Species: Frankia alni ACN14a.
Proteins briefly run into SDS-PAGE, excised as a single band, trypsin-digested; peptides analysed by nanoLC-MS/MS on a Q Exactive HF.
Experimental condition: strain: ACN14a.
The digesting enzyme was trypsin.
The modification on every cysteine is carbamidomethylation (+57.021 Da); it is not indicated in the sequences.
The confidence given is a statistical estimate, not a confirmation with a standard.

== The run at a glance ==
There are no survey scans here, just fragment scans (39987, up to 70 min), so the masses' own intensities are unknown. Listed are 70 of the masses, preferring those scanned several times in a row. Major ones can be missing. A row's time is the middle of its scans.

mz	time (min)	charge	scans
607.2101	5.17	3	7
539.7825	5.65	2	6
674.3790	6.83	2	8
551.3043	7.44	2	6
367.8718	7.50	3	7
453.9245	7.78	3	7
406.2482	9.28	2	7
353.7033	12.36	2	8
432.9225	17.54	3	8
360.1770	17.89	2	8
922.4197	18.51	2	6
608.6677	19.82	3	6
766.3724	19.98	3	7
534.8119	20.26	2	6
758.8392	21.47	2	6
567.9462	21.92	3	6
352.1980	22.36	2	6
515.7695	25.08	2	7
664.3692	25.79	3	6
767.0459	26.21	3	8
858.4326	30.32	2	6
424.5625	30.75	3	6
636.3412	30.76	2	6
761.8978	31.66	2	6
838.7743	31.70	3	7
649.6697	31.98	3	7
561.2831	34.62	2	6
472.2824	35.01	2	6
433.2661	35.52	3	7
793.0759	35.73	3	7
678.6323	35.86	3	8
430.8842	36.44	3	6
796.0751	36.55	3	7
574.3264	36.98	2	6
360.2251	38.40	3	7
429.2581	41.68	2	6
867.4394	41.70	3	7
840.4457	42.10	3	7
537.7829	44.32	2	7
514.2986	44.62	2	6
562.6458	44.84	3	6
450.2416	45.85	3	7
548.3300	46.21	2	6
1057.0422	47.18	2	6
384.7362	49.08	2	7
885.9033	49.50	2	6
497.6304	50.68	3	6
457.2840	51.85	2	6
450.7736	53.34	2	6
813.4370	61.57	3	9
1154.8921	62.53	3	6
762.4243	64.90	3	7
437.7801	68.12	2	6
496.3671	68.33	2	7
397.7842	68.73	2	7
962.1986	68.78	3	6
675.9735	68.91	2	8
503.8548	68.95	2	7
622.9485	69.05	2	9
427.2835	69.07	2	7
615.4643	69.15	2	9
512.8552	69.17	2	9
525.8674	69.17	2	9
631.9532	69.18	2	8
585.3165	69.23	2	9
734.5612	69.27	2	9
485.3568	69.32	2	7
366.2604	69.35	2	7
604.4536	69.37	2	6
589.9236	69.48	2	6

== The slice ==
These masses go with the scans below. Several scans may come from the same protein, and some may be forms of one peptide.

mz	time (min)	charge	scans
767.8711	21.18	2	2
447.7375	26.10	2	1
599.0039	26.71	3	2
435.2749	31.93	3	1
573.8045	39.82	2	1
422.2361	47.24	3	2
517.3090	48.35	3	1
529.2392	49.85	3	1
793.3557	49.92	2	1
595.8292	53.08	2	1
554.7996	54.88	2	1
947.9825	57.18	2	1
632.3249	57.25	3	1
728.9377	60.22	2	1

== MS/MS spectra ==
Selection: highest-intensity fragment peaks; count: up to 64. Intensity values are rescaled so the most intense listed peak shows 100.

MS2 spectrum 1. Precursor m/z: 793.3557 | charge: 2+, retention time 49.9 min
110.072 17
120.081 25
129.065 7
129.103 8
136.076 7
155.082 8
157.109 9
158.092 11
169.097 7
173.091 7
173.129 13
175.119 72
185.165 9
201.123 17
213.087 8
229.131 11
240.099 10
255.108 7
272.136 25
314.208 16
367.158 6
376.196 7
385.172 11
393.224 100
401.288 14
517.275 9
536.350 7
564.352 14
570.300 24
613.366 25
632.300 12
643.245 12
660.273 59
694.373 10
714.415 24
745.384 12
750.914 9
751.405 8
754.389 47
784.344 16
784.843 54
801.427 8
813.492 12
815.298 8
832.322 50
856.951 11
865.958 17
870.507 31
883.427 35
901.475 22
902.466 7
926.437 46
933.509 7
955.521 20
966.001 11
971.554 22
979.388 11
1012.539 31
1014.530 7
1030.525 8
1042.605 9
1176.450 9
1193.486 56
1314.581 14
Annotation: 175.12 [y1 +R]; 393.22 [y3 +FA]; 754.39 [y6 +FVD]; 926.44 [y8 +GD]; 1314.58 [y11 +WSD]; 272.14 [b2 +RD]; 660.27 [b5 +WSD]; 832.32 [b7 +GD]; 979.39 [b8 +F]; 1193.49 [b10 +VD]; 157.11 [y1-H2O]; 158.09 [y1-NH3]; 229.13 [y2-NH3]; 376.20 [y3-NH3]; 255.11 [b2-NH3]; 643.25 [b5-NH3]; 815.30 [b7-NH3]; 1176.45 [b10-NH3]; 784.34 [parent-H2O++]; 784.84 [parent-NH3++]; 120.08 [immonium F]
Interpretation: RDWSDGDFVDFAR (confidence 0.99)
From: Glucose-6-phosphate 1-dehydrogenase (zwf, Q0RH17)
Further peaks fit a co-eluting peptide: ALRGGDPTDPATDVGPLIDEAAAR, 3+, precursor 793.40. Ions: 517.28 [y5]; 570.30 [b6]; 632.30 [y6]; 745.38 [y7]; 883.43 [b9]; 955.52 [y9]; 1012.54 [y10]

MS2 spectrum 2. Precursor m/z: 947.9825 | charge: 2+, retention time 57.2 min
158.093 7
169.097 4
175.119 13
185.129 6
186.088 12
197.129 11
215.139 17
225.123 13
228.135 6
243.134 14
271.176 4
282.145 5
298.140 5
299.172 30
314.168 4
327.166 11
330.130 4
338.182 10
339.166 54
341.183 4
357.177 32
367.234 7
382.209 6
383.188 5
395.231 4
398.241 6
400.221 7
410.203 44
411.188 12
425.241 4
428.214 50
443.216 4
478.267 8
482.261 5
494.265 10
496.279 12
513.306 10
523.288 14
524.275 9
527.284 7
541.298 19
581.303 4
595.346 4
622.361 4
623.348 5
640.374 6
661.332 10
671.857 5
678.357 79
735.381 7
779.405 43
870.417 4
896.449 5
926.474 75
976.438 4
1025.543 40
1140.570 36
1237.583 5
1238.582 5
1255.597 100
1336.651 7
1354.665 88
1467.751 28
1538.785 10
Annotation: 175.12 [y1 +R]; 338.18 [y2 +Y]; 581.30 [y5 +SGV]; 678.36 [y6 +P]; 779.41 [y7 +T]; 926.47 [y8 +F]; 1025.54 [y9 +V]; 1140.57 [y10 +D]; 1255.60 [y11 +D]; 1354.67 [y12 +V]; 1467.75 [y13 +L]; 1538.79 [y14 +A]; 243.13 [b2 +EL]; 357.18 [b3 +N]; 428.21 [b4 +A]; 541.30 [b5 +L]; 870.42 [b8 +VDD]; 158.09 [y1-NH3]; 661.33 [y6-NH3]; 1237.58 [y11-H2O]; 1336.65 [y12-H2O]; 225.12 [b2-H2O]; 339.17 [b3-H2O]; 410.20 [b4-H2O]; 411.19 [b4-NH3]; 523.29 [b5-H2O]; 524.28 [b5-NH3]; 622.36 [b6-H2O]; 215.14 [a2]; 400.22 [a4]; 513.31 [a5]; 185.13 [int(AL)]; 186.09 [int(NA)]; 228.14 [int(LN)]; 299.17 [int(LNA)]; 330.13 [int(VDD)]; 341.18 [int(PSGV)]; 398.24 [int(NALV)]; 443.22 [int(LVDD)]; 1238.58 [y11-H2O M+1]
Interpretation: ELNALVDDVFTPSGVYR (confidence 0.99)
From: Glucose-6-phosphate 1-dehydrogenase (zwf, Q0RH17)

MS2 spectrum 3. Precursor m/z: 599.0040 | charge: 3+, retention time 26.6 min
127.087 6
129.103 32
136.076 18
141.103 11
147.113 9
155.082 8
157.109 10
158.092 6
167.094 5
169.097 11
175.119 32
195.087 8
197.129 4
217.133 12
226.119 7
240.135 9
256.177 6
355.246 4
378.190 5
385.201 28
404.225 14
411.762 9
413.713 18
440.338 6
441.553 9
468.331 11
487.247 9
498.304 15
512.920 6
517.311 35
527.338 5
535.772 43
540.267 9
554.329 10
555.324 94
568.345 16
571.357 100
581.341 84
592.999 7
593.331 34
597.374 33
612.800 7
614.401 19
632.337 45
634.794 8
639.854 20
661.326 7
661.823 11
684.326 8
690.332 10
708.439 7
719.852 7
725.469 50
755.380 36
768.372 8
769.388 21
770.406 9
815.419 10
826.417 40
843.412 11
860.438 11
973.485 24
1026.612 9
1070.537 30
Annotation: 175.12 [y1 +R]; 404.23 [y4 +ASA]; 517.31 [y5 +L]; 632.34 [y6 +D]; 769.39 [y7 +H]; 385.20 [y7++]; 826.42 [y8 +G]; 413.71 [y8++]; 973.49 [y9 +F]; 487.25 [y9++]; 1070.54 [y10 +P]; 535.77 [y10++]; 256.18 [b2 +RV]; 355.25 [b3 +V]; 468.33 [b4 +I]; 597.37 [b5 +E]; 725.47 [b6 +K]; 411.76 [b7++ +P]; 1026.61 [b9 +FG]; 639.85 [b11++ +HD]; 157.11 [y1-H2O]; 158.09 [y1-NH3]; 708.44 [b6-NH3]; 440.34 [a4]; 593.00 [parent-H2O+++]; 593.33 [parent-NH3+++]; 167.09 [int(GH-CO)]; 195.09 [int(GH)]
Interpretation: RVVIEKPFGHDLASAR (confidence 0.99)
From: Glucose-6-phosphate 1-dehydrogenase (zwf, Q0RH17)

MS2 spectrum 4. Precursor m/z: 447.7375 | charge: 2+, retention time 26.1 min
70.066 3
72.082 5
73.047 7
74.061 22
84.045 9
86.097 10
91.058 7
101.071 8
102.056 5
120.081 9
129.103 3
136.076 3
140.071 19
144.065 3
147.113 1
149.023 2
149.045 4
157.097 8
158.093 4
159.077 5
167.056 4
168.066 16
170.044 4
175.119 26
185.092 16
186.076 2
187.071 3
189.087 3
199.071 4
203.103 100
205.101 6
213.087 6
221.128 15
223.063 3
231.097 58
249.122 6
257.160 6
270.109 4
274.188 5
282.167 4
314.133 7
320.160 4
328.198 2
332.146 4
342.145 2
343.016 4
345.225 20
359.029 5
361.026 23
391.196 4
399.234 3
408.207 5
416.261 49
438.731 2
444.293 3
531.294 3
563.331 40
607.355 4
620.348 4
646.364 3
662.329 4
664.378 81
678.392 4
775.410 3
Annotation: 175.12 [y1 +R]; 274.19 [y2 +V]; 345.23 [y3 +A]; 416.26 [y4 +A]; 563.33 [y5 +F]; 282.17 [y5++]; 664.38 [y6 +T]; 231.10 [b2 +TE]; 332.15 [b3 +T]; 158.09 [y1-NH3]; 257.16 [y2-NH3]; 328.20 [y3-NH3]; 399.23 [y4-NH3]; 646.36 [y6-H2O]; 775.41 [y7-H2O]; 213.09 [b2-H2O]; 314.13 [b3-H2O]; 74.06 [a1]; 203.10 [a2]; 438.73 [parent-H2O++]; 221.13 [int(TF-CO)]; 249.12 [int(TF)]; 320.16 [int(TFA)]; 391.20 [int(TFAA)]; 72.08 [immonium V]; 84.05 [immonium E-H2O]; 102.06 [immonium E]; 120.08 [immonium F]
Interpretation: TETFAAVR (confidence 0.99)
From: Glucose-6-phosphate 1-dehydrogenase (zwf, Q0RH17)

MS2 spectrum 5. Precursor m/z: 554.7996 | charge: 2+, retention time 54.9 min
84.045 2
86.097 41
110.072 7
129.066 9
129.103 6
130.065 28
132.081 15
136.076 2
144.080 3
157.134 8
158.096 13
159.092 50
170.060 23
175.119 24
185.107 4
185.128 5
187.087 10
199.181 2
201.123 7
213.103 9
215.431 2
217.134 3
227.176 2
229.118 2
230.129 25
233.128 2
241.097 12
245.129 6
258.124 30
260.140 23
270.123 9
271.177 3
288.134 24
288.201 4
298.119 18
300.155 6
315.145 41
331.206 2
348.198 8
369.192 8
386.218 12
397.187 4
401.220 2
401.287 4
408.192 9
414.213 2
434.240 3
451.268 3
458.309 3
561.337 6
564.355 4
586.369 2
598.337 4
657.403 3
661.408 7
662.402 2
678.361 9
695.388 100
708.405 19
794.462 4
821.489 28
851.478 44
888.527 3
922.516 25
Annotation: 175.12 [y1 +R]; 288.20 [y2 +L]; 451.27 [y3 +Y]; 598.34 [y4 +F]; 695.39 [y5 +P]; 348.20 [y5++]; 794.46 [y6 +V]; 851.48 [y7 +G]; 922.52 [y8 +A]; 258.12 [b2 +WA]; 315.15 [b3 +G]; 414.21 [b4 +V]; 271.18 [y2-NH3]; 434.24 [y3-NH3]; 678.36 [y5-NH3]; 230.13 [a2]; 386.22 [a4]; 129.07 [int(AG)]; 217.13 [int(PF-CO)]; 245.13 [int(PF)]; 408.19 [int(PFY)]; 86.10 [immonium L/I]; 136.08 [immonium Y]; 159.09 [immonium W]
Interpretation: WAGVPFYLR (confidence 0.99)
From: Glucose-6-phosphate 1-dehydrogenase (zwf, Q0RH17)
Further peaks fit a co-eluting peptide: TWLFSTVVR, 2+, precursor 554.81. Ions: 288.13 [b2]; 401.22 [b3]; 561.34 [y5]; 708.41 [y6]; 821.49 [y7]

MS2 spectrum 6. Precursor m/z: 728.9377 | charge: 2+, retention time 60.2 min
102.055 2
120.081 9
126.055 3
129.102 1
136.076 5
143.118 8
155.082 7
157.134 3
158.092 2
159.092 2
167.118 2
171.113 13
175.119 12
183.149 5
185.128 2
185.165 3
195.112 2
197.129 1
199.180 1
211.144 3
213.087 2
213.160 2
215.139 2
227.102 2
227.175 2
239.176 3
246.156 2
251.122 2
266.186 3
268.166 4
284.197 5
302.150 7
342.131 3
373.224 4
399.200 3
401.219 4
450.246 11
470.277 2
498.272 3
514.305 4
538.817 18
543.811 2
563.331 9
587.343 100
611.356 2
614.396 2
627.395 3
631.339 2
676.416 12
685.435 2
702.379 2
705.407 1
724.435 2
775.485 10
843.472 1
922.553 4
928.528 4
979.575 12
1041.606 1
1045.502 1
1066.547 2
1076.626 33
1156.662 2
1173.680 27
Annotation: 175.12 [y1 +R]; 246.16 [y2 +A]; 450.25 [y4 +GF]; 563.33 [y5 +L]; 676.42 [y6 +L]; 775.49 [y7 +V]; 922.55 [y8 +F]; 979.58 [y9 +G]; 1076.63 [y10 +P]; 538.82 [y10++]; 1173.68 [y11 +P]; 587.34 [y11++]; 171.11 [b2 +GL]; 284.20 [b3 +L]; 158.09 [y1-NH3]; 1156.66 [y11-NH3]; 266.19 [b3-H2O]; 143.12 [a2]; 155.08 [int(PG)]; 167.12 [int(PP-CO)]; 183.15 [int(LP-CO)]; 185.17 [int(VL-CO)]; 195.11 [int(PP)]; 199.18 [int(LL-CO)]; 211.14 [int(LP)]; 213.16 [int(VL)]; 227.18 [int(LL)]; 302.15 [int(PGF)]; 399.20 [int(PPGF)]; 401.22 [int(PGFV)]; 498.27 [int(PPGFV)]; 514.31 [int(PGFVL)]; 611.36 [int(PPGFVL)]; 120.08 [immonium F]
Interpretation: GLLPPGFVLLGFAR (confidence 0.99)
From: Glucose-6-phosphate 1-dehydrogenase (zwf, Q0RH17)

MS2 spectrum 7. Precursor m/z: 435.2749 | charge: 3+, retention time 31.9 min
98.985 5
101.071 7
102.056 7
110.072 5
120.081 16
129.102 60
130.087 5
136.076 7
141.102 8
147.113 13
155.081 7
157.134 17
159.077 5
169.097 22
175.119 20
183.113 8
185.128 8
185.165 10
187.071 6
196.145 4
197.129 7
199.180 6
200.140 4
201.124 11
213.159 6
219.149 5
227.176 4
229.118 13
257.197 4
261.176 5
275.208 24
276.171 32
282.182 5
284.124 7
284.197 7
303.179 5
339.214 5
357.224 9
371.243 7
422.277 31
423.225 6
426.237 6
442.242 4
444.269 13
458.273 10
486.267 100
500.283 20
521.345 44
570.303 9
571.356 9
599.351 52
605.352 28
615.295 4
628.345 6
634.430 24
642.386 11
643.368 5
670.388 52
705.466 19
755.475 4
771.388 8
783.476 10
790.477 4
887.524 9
Annotation: 147.11 [y1 +K]; 275.21 [y2 +K]; 422.28 [y3 +F]; 521.35 [y4 +V]; 261.18 [y4++]; 634.43 [y5 +I]; 705.47 [y6 +A]; 357.22 [b3 +RVT]; 486.27 [b4 +E]; 599.35 [b5 +I]; 670.39 [b6 +A]; 783.48 [b7 +I]; 129.10 [y1-H2O]; 130.09 [y1-NH3]; 257.20 [y2-H2O]; 120.08 [b2-NH3++]; 339.21 [b3-H2O]; 458.27 [a4]; 571.36 [a5]; 755.48 [a7]; 157.13 [int(IA-CO)]; 183.11 [int(VT-H2O)]; 185.13 [int(IA)]; 185.17 [int(IV-CO)]; 201.12 [int(VT)]; 213.16 [int(IV)]; 276.17 [int(FK)]; 284.20 [int(AIV)]; 102.06 [immonium E]
Interpretation: RVTEIAIVFKK (confidence 0.99)
From: Glucose-6-phosphate 1-dehydrogenase (zwf, Q0RH17)

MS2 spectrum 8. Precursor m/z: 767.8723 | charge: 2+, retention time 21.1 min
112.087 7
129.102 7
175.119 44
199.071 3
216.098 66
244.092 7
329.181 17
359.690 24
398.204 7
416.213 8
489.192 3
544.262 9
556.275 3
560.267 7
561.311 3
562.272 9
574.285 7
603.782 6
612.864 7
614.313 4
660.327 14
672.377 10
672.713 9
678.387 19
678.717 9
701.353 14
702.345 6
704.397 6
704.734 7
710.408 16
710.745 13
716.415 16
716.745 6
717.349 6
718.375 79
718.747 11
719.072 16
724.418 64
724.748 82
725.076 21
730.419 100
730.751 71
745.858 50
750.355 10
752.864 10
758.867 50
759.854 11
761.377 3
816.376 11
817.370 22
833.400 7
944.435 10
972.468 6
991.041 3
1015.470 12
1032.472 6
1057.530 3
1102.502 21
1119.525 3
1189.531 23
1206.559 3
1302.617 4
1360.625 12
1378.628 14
Annotation: 175.12 [y1 +R]; 718.38 [y6]; 833.40 [y7 +D]; 1119.53 [y10 +SAQ]; 560.27 [y10++]; 1206.56 [y11 +S]; 603.78 [y11++]; 660.33 [y12++ +L]; 717.35 [y13++ +N]; 216.10 [b2 +TN]; 329.18 [b3 +L]; 416.21 [b4 +S]; 574.29 [b6 +SA]; 702.35 [b7 +Q]; 817.37 [b8 +D]; 1360.63 [b13]; 614.31 [y5-NH3]; 701.35 [y6-NH3]; 816.38 [y7-NH3]; 944.44 [y8-NH3]; 1015.47 [y9-NH3]; 1102.50 [y10-NH3]; 1189.53 [y11-NH3]; 1302.62 [y12-NH3]; 199.07 [b2-NH3]; 398.20 [b4-H2O]; 556.28 [b6-H2O]; 758.87 [parent-H2O++]; 244.09 [int(QD)]; 112.09 [immonium R-NH3]
Interpretation: TNLSSAQDSGGWRR (confidence 0.99)
From: Glucose-6-phosphate 1-dehydrogenase (zwf, Q0RH17)

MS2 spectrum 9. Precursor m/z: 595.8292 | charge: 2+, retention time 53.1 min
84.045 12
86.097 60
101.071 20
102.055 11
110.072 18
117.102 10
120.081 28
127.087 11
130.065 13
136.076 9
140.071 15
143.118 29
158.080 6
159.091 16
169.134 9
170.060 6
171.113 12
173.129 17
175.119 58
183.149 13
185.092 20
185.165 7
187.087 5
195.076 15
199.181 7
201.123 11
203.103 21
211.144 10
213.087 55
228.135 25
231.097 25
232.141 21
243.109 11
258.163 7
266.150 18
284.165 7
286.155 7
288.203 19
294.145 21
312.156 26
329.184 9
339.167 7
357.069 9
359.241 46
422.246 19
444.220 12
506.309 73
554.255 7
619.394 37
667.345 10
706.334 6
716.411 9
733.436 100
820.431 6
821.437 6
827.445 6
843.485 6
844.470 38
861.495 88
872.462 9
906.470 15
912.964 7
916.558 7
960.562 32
Annotation: 175.12 [y1 +R]; 288.20 [y2 +L]; 359.24 [y3 +A]; 506.31 [y4 +F]; 619.39 [y5 +L]; 733.44 [y6 +N]; 861.50 [y7 +Q]; 960.56 [y8 +V]; 231.10 [b2 +ET]; 716.41 [y6-NH3]; 844.47 [y7-NH3]; 213.09 [b2-H2O]; 312.16 [b3-H2O]; 554.26 [b5-H2O]; 667.35 [b6-H2O]; 102.06 [a1]; 203.10 [a2]; 173.13 [int(TV-CO)]; 201.12 [int(TV)]; 228.14 [int(VQ)]; 243.11 [int(QN)]; 329.18 [int(TVQ)]; 84.05 [immonium E-H2O]; 86.10 [immonium L/I]; 101.07 [immonium Q]; 120.08 [immonium F]
Interpretation: ETVQNLFALR (confidence 0.99)
From: Glucose-6-phosphate 1-dehydrogenase (zwf, Q0RH17)

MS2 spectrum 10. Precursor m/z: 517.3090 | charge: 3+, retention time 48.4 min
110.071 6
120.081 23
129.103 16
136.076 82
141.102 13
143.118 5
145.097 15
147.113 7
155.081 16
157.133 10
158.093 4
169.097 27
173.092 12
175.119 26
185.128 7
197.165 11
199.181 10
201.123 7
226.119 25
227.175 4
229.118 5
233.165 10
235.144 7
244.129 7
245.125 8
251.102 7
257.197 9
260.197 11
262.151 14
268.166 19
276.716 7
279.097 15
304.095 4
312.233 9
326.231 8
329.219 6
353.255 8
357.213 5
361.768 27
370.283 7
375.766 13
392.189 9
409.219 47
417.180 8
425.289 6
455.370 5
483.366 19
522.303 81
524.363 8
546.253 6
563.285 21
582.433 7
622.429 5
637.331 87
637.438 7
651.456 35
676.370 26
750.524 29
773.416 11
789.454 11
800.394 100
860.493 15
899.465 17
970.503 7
Annotation: 175.12 [y1 +R]; 262.15 [y2 +S]; 409.22 [y3 +F]; 522.30 [y4 +L]; 637.33 [y5 +D]; 800.39 [y6 +Y]; 899.47 [y7 +V]; 970.50 [y8 +A]; 257.20 [b2 +KK]; 129.10 [b2++]; 370.28 [b3 +L]; 483.37 [b4 +I]; 651.46 [b6 +PA]; 326.23 [b6++]; 750.52 [b7 +V]; 375.77 [b7++]; 158.09 [y1-NH3]; 245.13 [y2-NH3]; 392.19 [y3-NH3]; 353.26 [b3-NH3]; 455.37 [a4]; 141.10 [int(PA-CO)]; 169.10 [int(PA)]; 199.18 [int(LI-CO)]; 201.12 [int(DL-CO)]; 227.18 [int(LI)]; 229.12 [int(DL)]; 251.10 [int(YD-CO)]; 268.17 [int(PAV)]; 279.10 [int(YD)]; 546.25 [int(PAVYD)]; 120.08 [immonium F]; 136.08 [immonium Y]
Interpretation: KKLIPAVYDLFSR (confidence 0.99)
From: Glucose-6-phosphate 1-dehydrogenase (zwf, Q0RH17)
Further peaks fit a co-eluting peptide: ATAILGMDIK, 2+, precursor 516.79. Ions: 147.11 [y1]; 173.09 [b2]; 244.13 [b3]; 260.20 [y2]; 357.21 [b4]; 563.29 [y5]; 676.37 [y6]; 789.45 [y7]; 860.49 [y8]

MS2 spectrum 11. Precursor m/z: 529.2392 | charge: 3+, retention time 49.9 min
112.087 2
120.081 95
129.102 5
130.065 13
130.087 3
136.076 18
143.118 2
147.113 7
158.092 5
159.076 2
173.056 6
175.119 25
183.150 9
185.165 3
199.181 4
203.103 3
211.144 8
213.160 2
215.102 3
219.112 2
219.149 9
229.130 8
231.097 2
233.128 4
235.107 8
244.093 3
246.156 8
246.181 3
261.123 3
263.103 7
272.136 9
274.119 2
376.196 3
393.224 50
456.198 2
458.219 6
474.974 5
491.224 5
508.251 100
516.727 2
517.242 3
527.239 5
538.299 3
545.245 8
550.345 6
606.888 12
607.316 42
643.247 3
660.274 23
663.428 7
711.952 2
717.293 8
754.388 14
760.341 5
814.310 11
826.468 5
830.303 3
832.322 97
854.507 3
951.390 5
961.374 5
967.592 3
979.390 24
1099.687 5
The same neutral mass as scan 1, at another charge and at about the same time. The peaks in common include that scan's b2, b5, b7, b8, y1, y3 and y6.
Annotation: 175.12 [y1 +R]; 246.16 [y2 +A]; 393.22 [y3 +F]; 508.25 [y4 +D]; 607.32 [y5 +V]; 754.39 [y6 +F]; 272.14 [b2 +RD]; 458.22 [b3 +W]; 545.25 [b4 +S]; 660.27 [b5 +D]; 717.29 [b6 +G]; 832.32 [b7 +D]; 979.39 [b8 +F]; 158.09 [y1-NH3]; 229.13 [y2-NH3]; 376.20 [y3-NH3]; 491.22 [y4-NH3]; 527.24 [b4-H2O]; 643.25 [b5-NH3]; 814.31 [b7-H2O]; 961.37 [b8-H2O]; 951.39 [a8]; 173.06 [int(DG)]; 215.10 [int(VD)]; 219.11 [int(FA)]; 235.11 [int(DF-CO)]; 263.10 [int(DF)]; 274.12 [int(WS)]; 112.09 [immonium R-NH3]; 120.08 [immonium F]
Interpretation: RDWSDGDFVDFAR (confidence 0.99)
From: Glucose-6-phosphate 1-dehydrogenase (zwf, Q0RH17)

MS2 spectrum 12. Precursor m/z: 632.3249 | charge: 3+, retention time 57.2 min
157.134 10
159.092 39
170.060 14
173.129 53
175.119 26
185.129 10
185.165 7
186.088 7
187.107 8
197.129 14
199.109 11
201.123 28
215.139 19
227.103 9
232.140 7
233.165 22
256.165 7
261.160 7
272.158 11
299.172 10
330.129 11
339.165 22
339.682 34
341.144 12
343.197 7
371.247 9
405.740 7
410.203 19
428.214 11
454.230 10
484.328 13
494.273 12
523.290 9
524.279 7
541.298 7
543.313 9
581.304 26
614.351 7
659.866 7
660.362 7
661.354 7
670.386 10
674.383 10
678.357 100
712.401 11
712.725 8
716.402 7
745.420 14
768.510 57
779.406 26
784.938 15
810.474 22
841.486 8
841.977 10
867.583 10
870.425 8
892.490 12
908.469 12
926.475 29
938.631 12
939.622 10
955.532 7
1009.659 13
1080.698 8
Same neutral mass as scan 2, in a different charge state and at about the same time. Recurring here: scan 2's b4, b5, b8, y1, y5, y6, y7 and y8.
Annotation: 175.12 [y1 +R]; 494.27 [y4 +GVY]; 581.30 [y5 +S]; 678.36 [y6 +P]; 339.68 [y6++]; 779.41 [y7 +T]; 926.48 [y8 +F]; 428.21 [b4]; 541.30 [b5 +L]; 870.43 [b8 +VDD]; 908.47 [y8-H2O]; 339.17 [b3-H2O]; 410.20 [b4-H2O]; 523.29 [b5-H2O]; 215.14 [a2]; 299.17 [int(LNA)]; 330.13 [int(VDD)]
Interpretation: ELNALVDDVFTPSGVYR (confidence 0.99)
From: Glucose-6-phosphate 1-dehydrogenase (zwf, Q0RH17)

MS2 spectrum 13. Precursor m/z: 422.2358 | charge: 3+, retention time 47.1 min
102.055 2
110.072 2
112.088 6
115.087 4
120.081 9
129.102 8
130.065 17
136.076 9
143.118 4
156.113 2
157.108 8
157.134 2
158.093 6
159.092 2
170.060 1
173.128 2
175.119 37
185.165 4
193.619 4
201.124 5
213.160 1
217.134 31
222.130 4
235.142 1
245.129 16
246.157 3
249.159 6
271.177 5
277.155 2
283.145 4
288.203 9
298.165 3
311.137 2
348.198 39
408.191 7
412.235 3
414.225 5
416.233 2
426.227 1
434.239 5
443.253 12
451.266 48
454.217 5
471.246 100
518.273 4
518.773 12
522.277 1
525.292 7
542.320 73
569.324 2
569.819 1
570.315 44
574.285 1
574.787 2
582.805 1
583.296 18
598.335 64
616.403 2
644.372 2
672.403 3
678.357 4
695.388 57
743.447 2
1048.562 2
Against scan 5, the neutral mass is about 156.10 Da heavier. Recurring here: that scan's y1, y2, y3, y4, y5 and y5++. Shifted by that mass: scan 5's b2 to 414.23 (b3 here), b3 to 471.25 (b4 here), b4 to 570.32 (b5 here).
Annotation: 175.12 [y1 +R]; 288.20 [y2 +L]; 451.27 [y3 +Y]; 598.34 [y4 +F]; 695.39 [y5 +P]; 348.20 [y5++]; 414.23 [b3 +RWA]; 471.25 [b4 +G]; 570.32 [b5 +V]; 157.11 [y1-H2O]; 158.09 [y1-NH3]; 271.18 [y2-NH3]; 434.24 [y3-NH3]; 678.36 [y5-NH3]; 454.22 [b4-NH3]; 443.25 [a4]; 542.32 [a5]; 416.23 [parent-H2O+++]; 217.13 [int(PF-CO)]; 245.13 [int(PF)]; 249.16 [int(YL-CO)]; 277.16 [int(YL)]; 283.15 [int(FY-CO)]; 311.14 [int(FY)]; 408.19 [int(PFY)]; 112.09 [immonium R-NH3]; 120.08 [immonium F]; 136.08 [immonium Y]; 159.09 [immonium W]
Interpretation: RWAGVPFYLR (confidence 0.99)
From: Glucose-6-phosphate 1-dehydrogenase (zwf, Q0RH17)

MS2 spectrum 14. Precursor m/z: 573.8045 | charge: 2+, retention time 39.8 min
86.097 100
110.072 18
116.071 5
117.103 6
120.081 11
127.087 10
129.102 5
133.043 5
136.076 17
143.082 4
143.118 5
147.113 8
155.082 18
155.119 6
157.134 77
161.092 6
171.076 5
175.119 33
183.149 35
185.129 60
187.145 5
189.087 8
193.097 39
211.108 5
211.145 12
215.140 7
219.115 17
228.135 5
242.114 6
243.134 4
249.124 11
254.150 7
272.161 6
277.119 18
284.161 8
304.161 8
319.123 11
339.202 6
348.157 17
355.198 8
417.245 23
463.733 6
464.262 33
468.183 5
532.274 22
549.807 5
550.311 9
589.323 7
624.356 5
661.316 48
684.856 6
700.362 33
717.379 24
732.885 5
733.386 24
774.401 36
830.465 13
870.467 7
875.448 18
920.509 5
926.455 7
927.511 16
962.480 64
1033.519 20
Annotation: 175.12 [y1 +R]; 304.16 [y2 +E]; 417.25 [y3 +L]; 532.27 [y4 +D]; 661.32 [y5 +E]; 774.40 [y6 +L]; 875.45 [y7 +T]; 962.48 [y8 +S]; 1033.52 [y9 +A]; 185.13 [b2 +LA]; 272.16 [b3 +S]; 254.15 [b3-H2O]; 355.20 [b4-H2O]; 157.13 [a2]; 161.09 [int(ST-CO)]; 171.08 [int(ST-H2O)]; 187.15 [int(TL-CO)]; 189.09 [int(ST)]; 215.14 [int(TL)]; 243.13 [int(LE)]; 86.10 [immonium L/I]
Interpretation: LASTLEDLER (confidence 0.99)
From: Glucose-6-phosphate 1-dehydrogenase (zwf, Q0RH17)
Further peaks fit a co-eluting peptide: GYPIQELAEK, 2+, precursor 574.30. Ions: 147.11 [y1]; 589.32 [y5]; 717.38 [y6]; 830.47 [y7]; 927.51 [y8]

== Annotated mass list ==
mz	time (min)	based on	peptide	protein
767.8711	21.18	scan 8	TNLSSAQDSGGWRR	zwf
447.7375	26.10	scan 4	TETFAAVR	zwf
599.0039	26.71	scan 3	RVVIEKPFGHDLASAR	zwf
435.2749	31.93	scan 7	RVTEIAIVFKK	zwf
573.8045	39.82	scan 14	LASTLEDLER	zwf
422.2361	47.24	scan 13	RWAGVPFYLR	zwf
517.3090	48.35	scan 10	KKLIPAVYDLFSR	zwf
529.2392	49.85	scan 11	RDWSDGDFVDFAR	zwf
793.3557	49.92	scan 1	RDWSDGDFVDFAR	zwf
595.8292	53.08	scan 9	ETVQNLFALR	zwf
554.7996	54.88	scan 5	WAGVPFYLR	zwf
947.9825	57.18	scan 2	ELNALVDDVFTPSGVYR	zwf
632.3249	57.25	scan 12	ELNALVDDVFTPSGVYR	zwf
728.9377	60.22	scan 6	GLLPPGFVLLGFAR	zwf

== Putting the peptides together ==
- Scans 1, 2, 3, 4, 5, 6, 7, 8, 9, 10, 11, 12, 13 and 14: 12 peptides of Glucose-6-phosphate 1-dehydrogenase (zwf, Q0RH17). These scans cover residues 39-78, 117-126, 155-200, 208-217, 337-344, 351-360 and 368-378 of its 510 residues.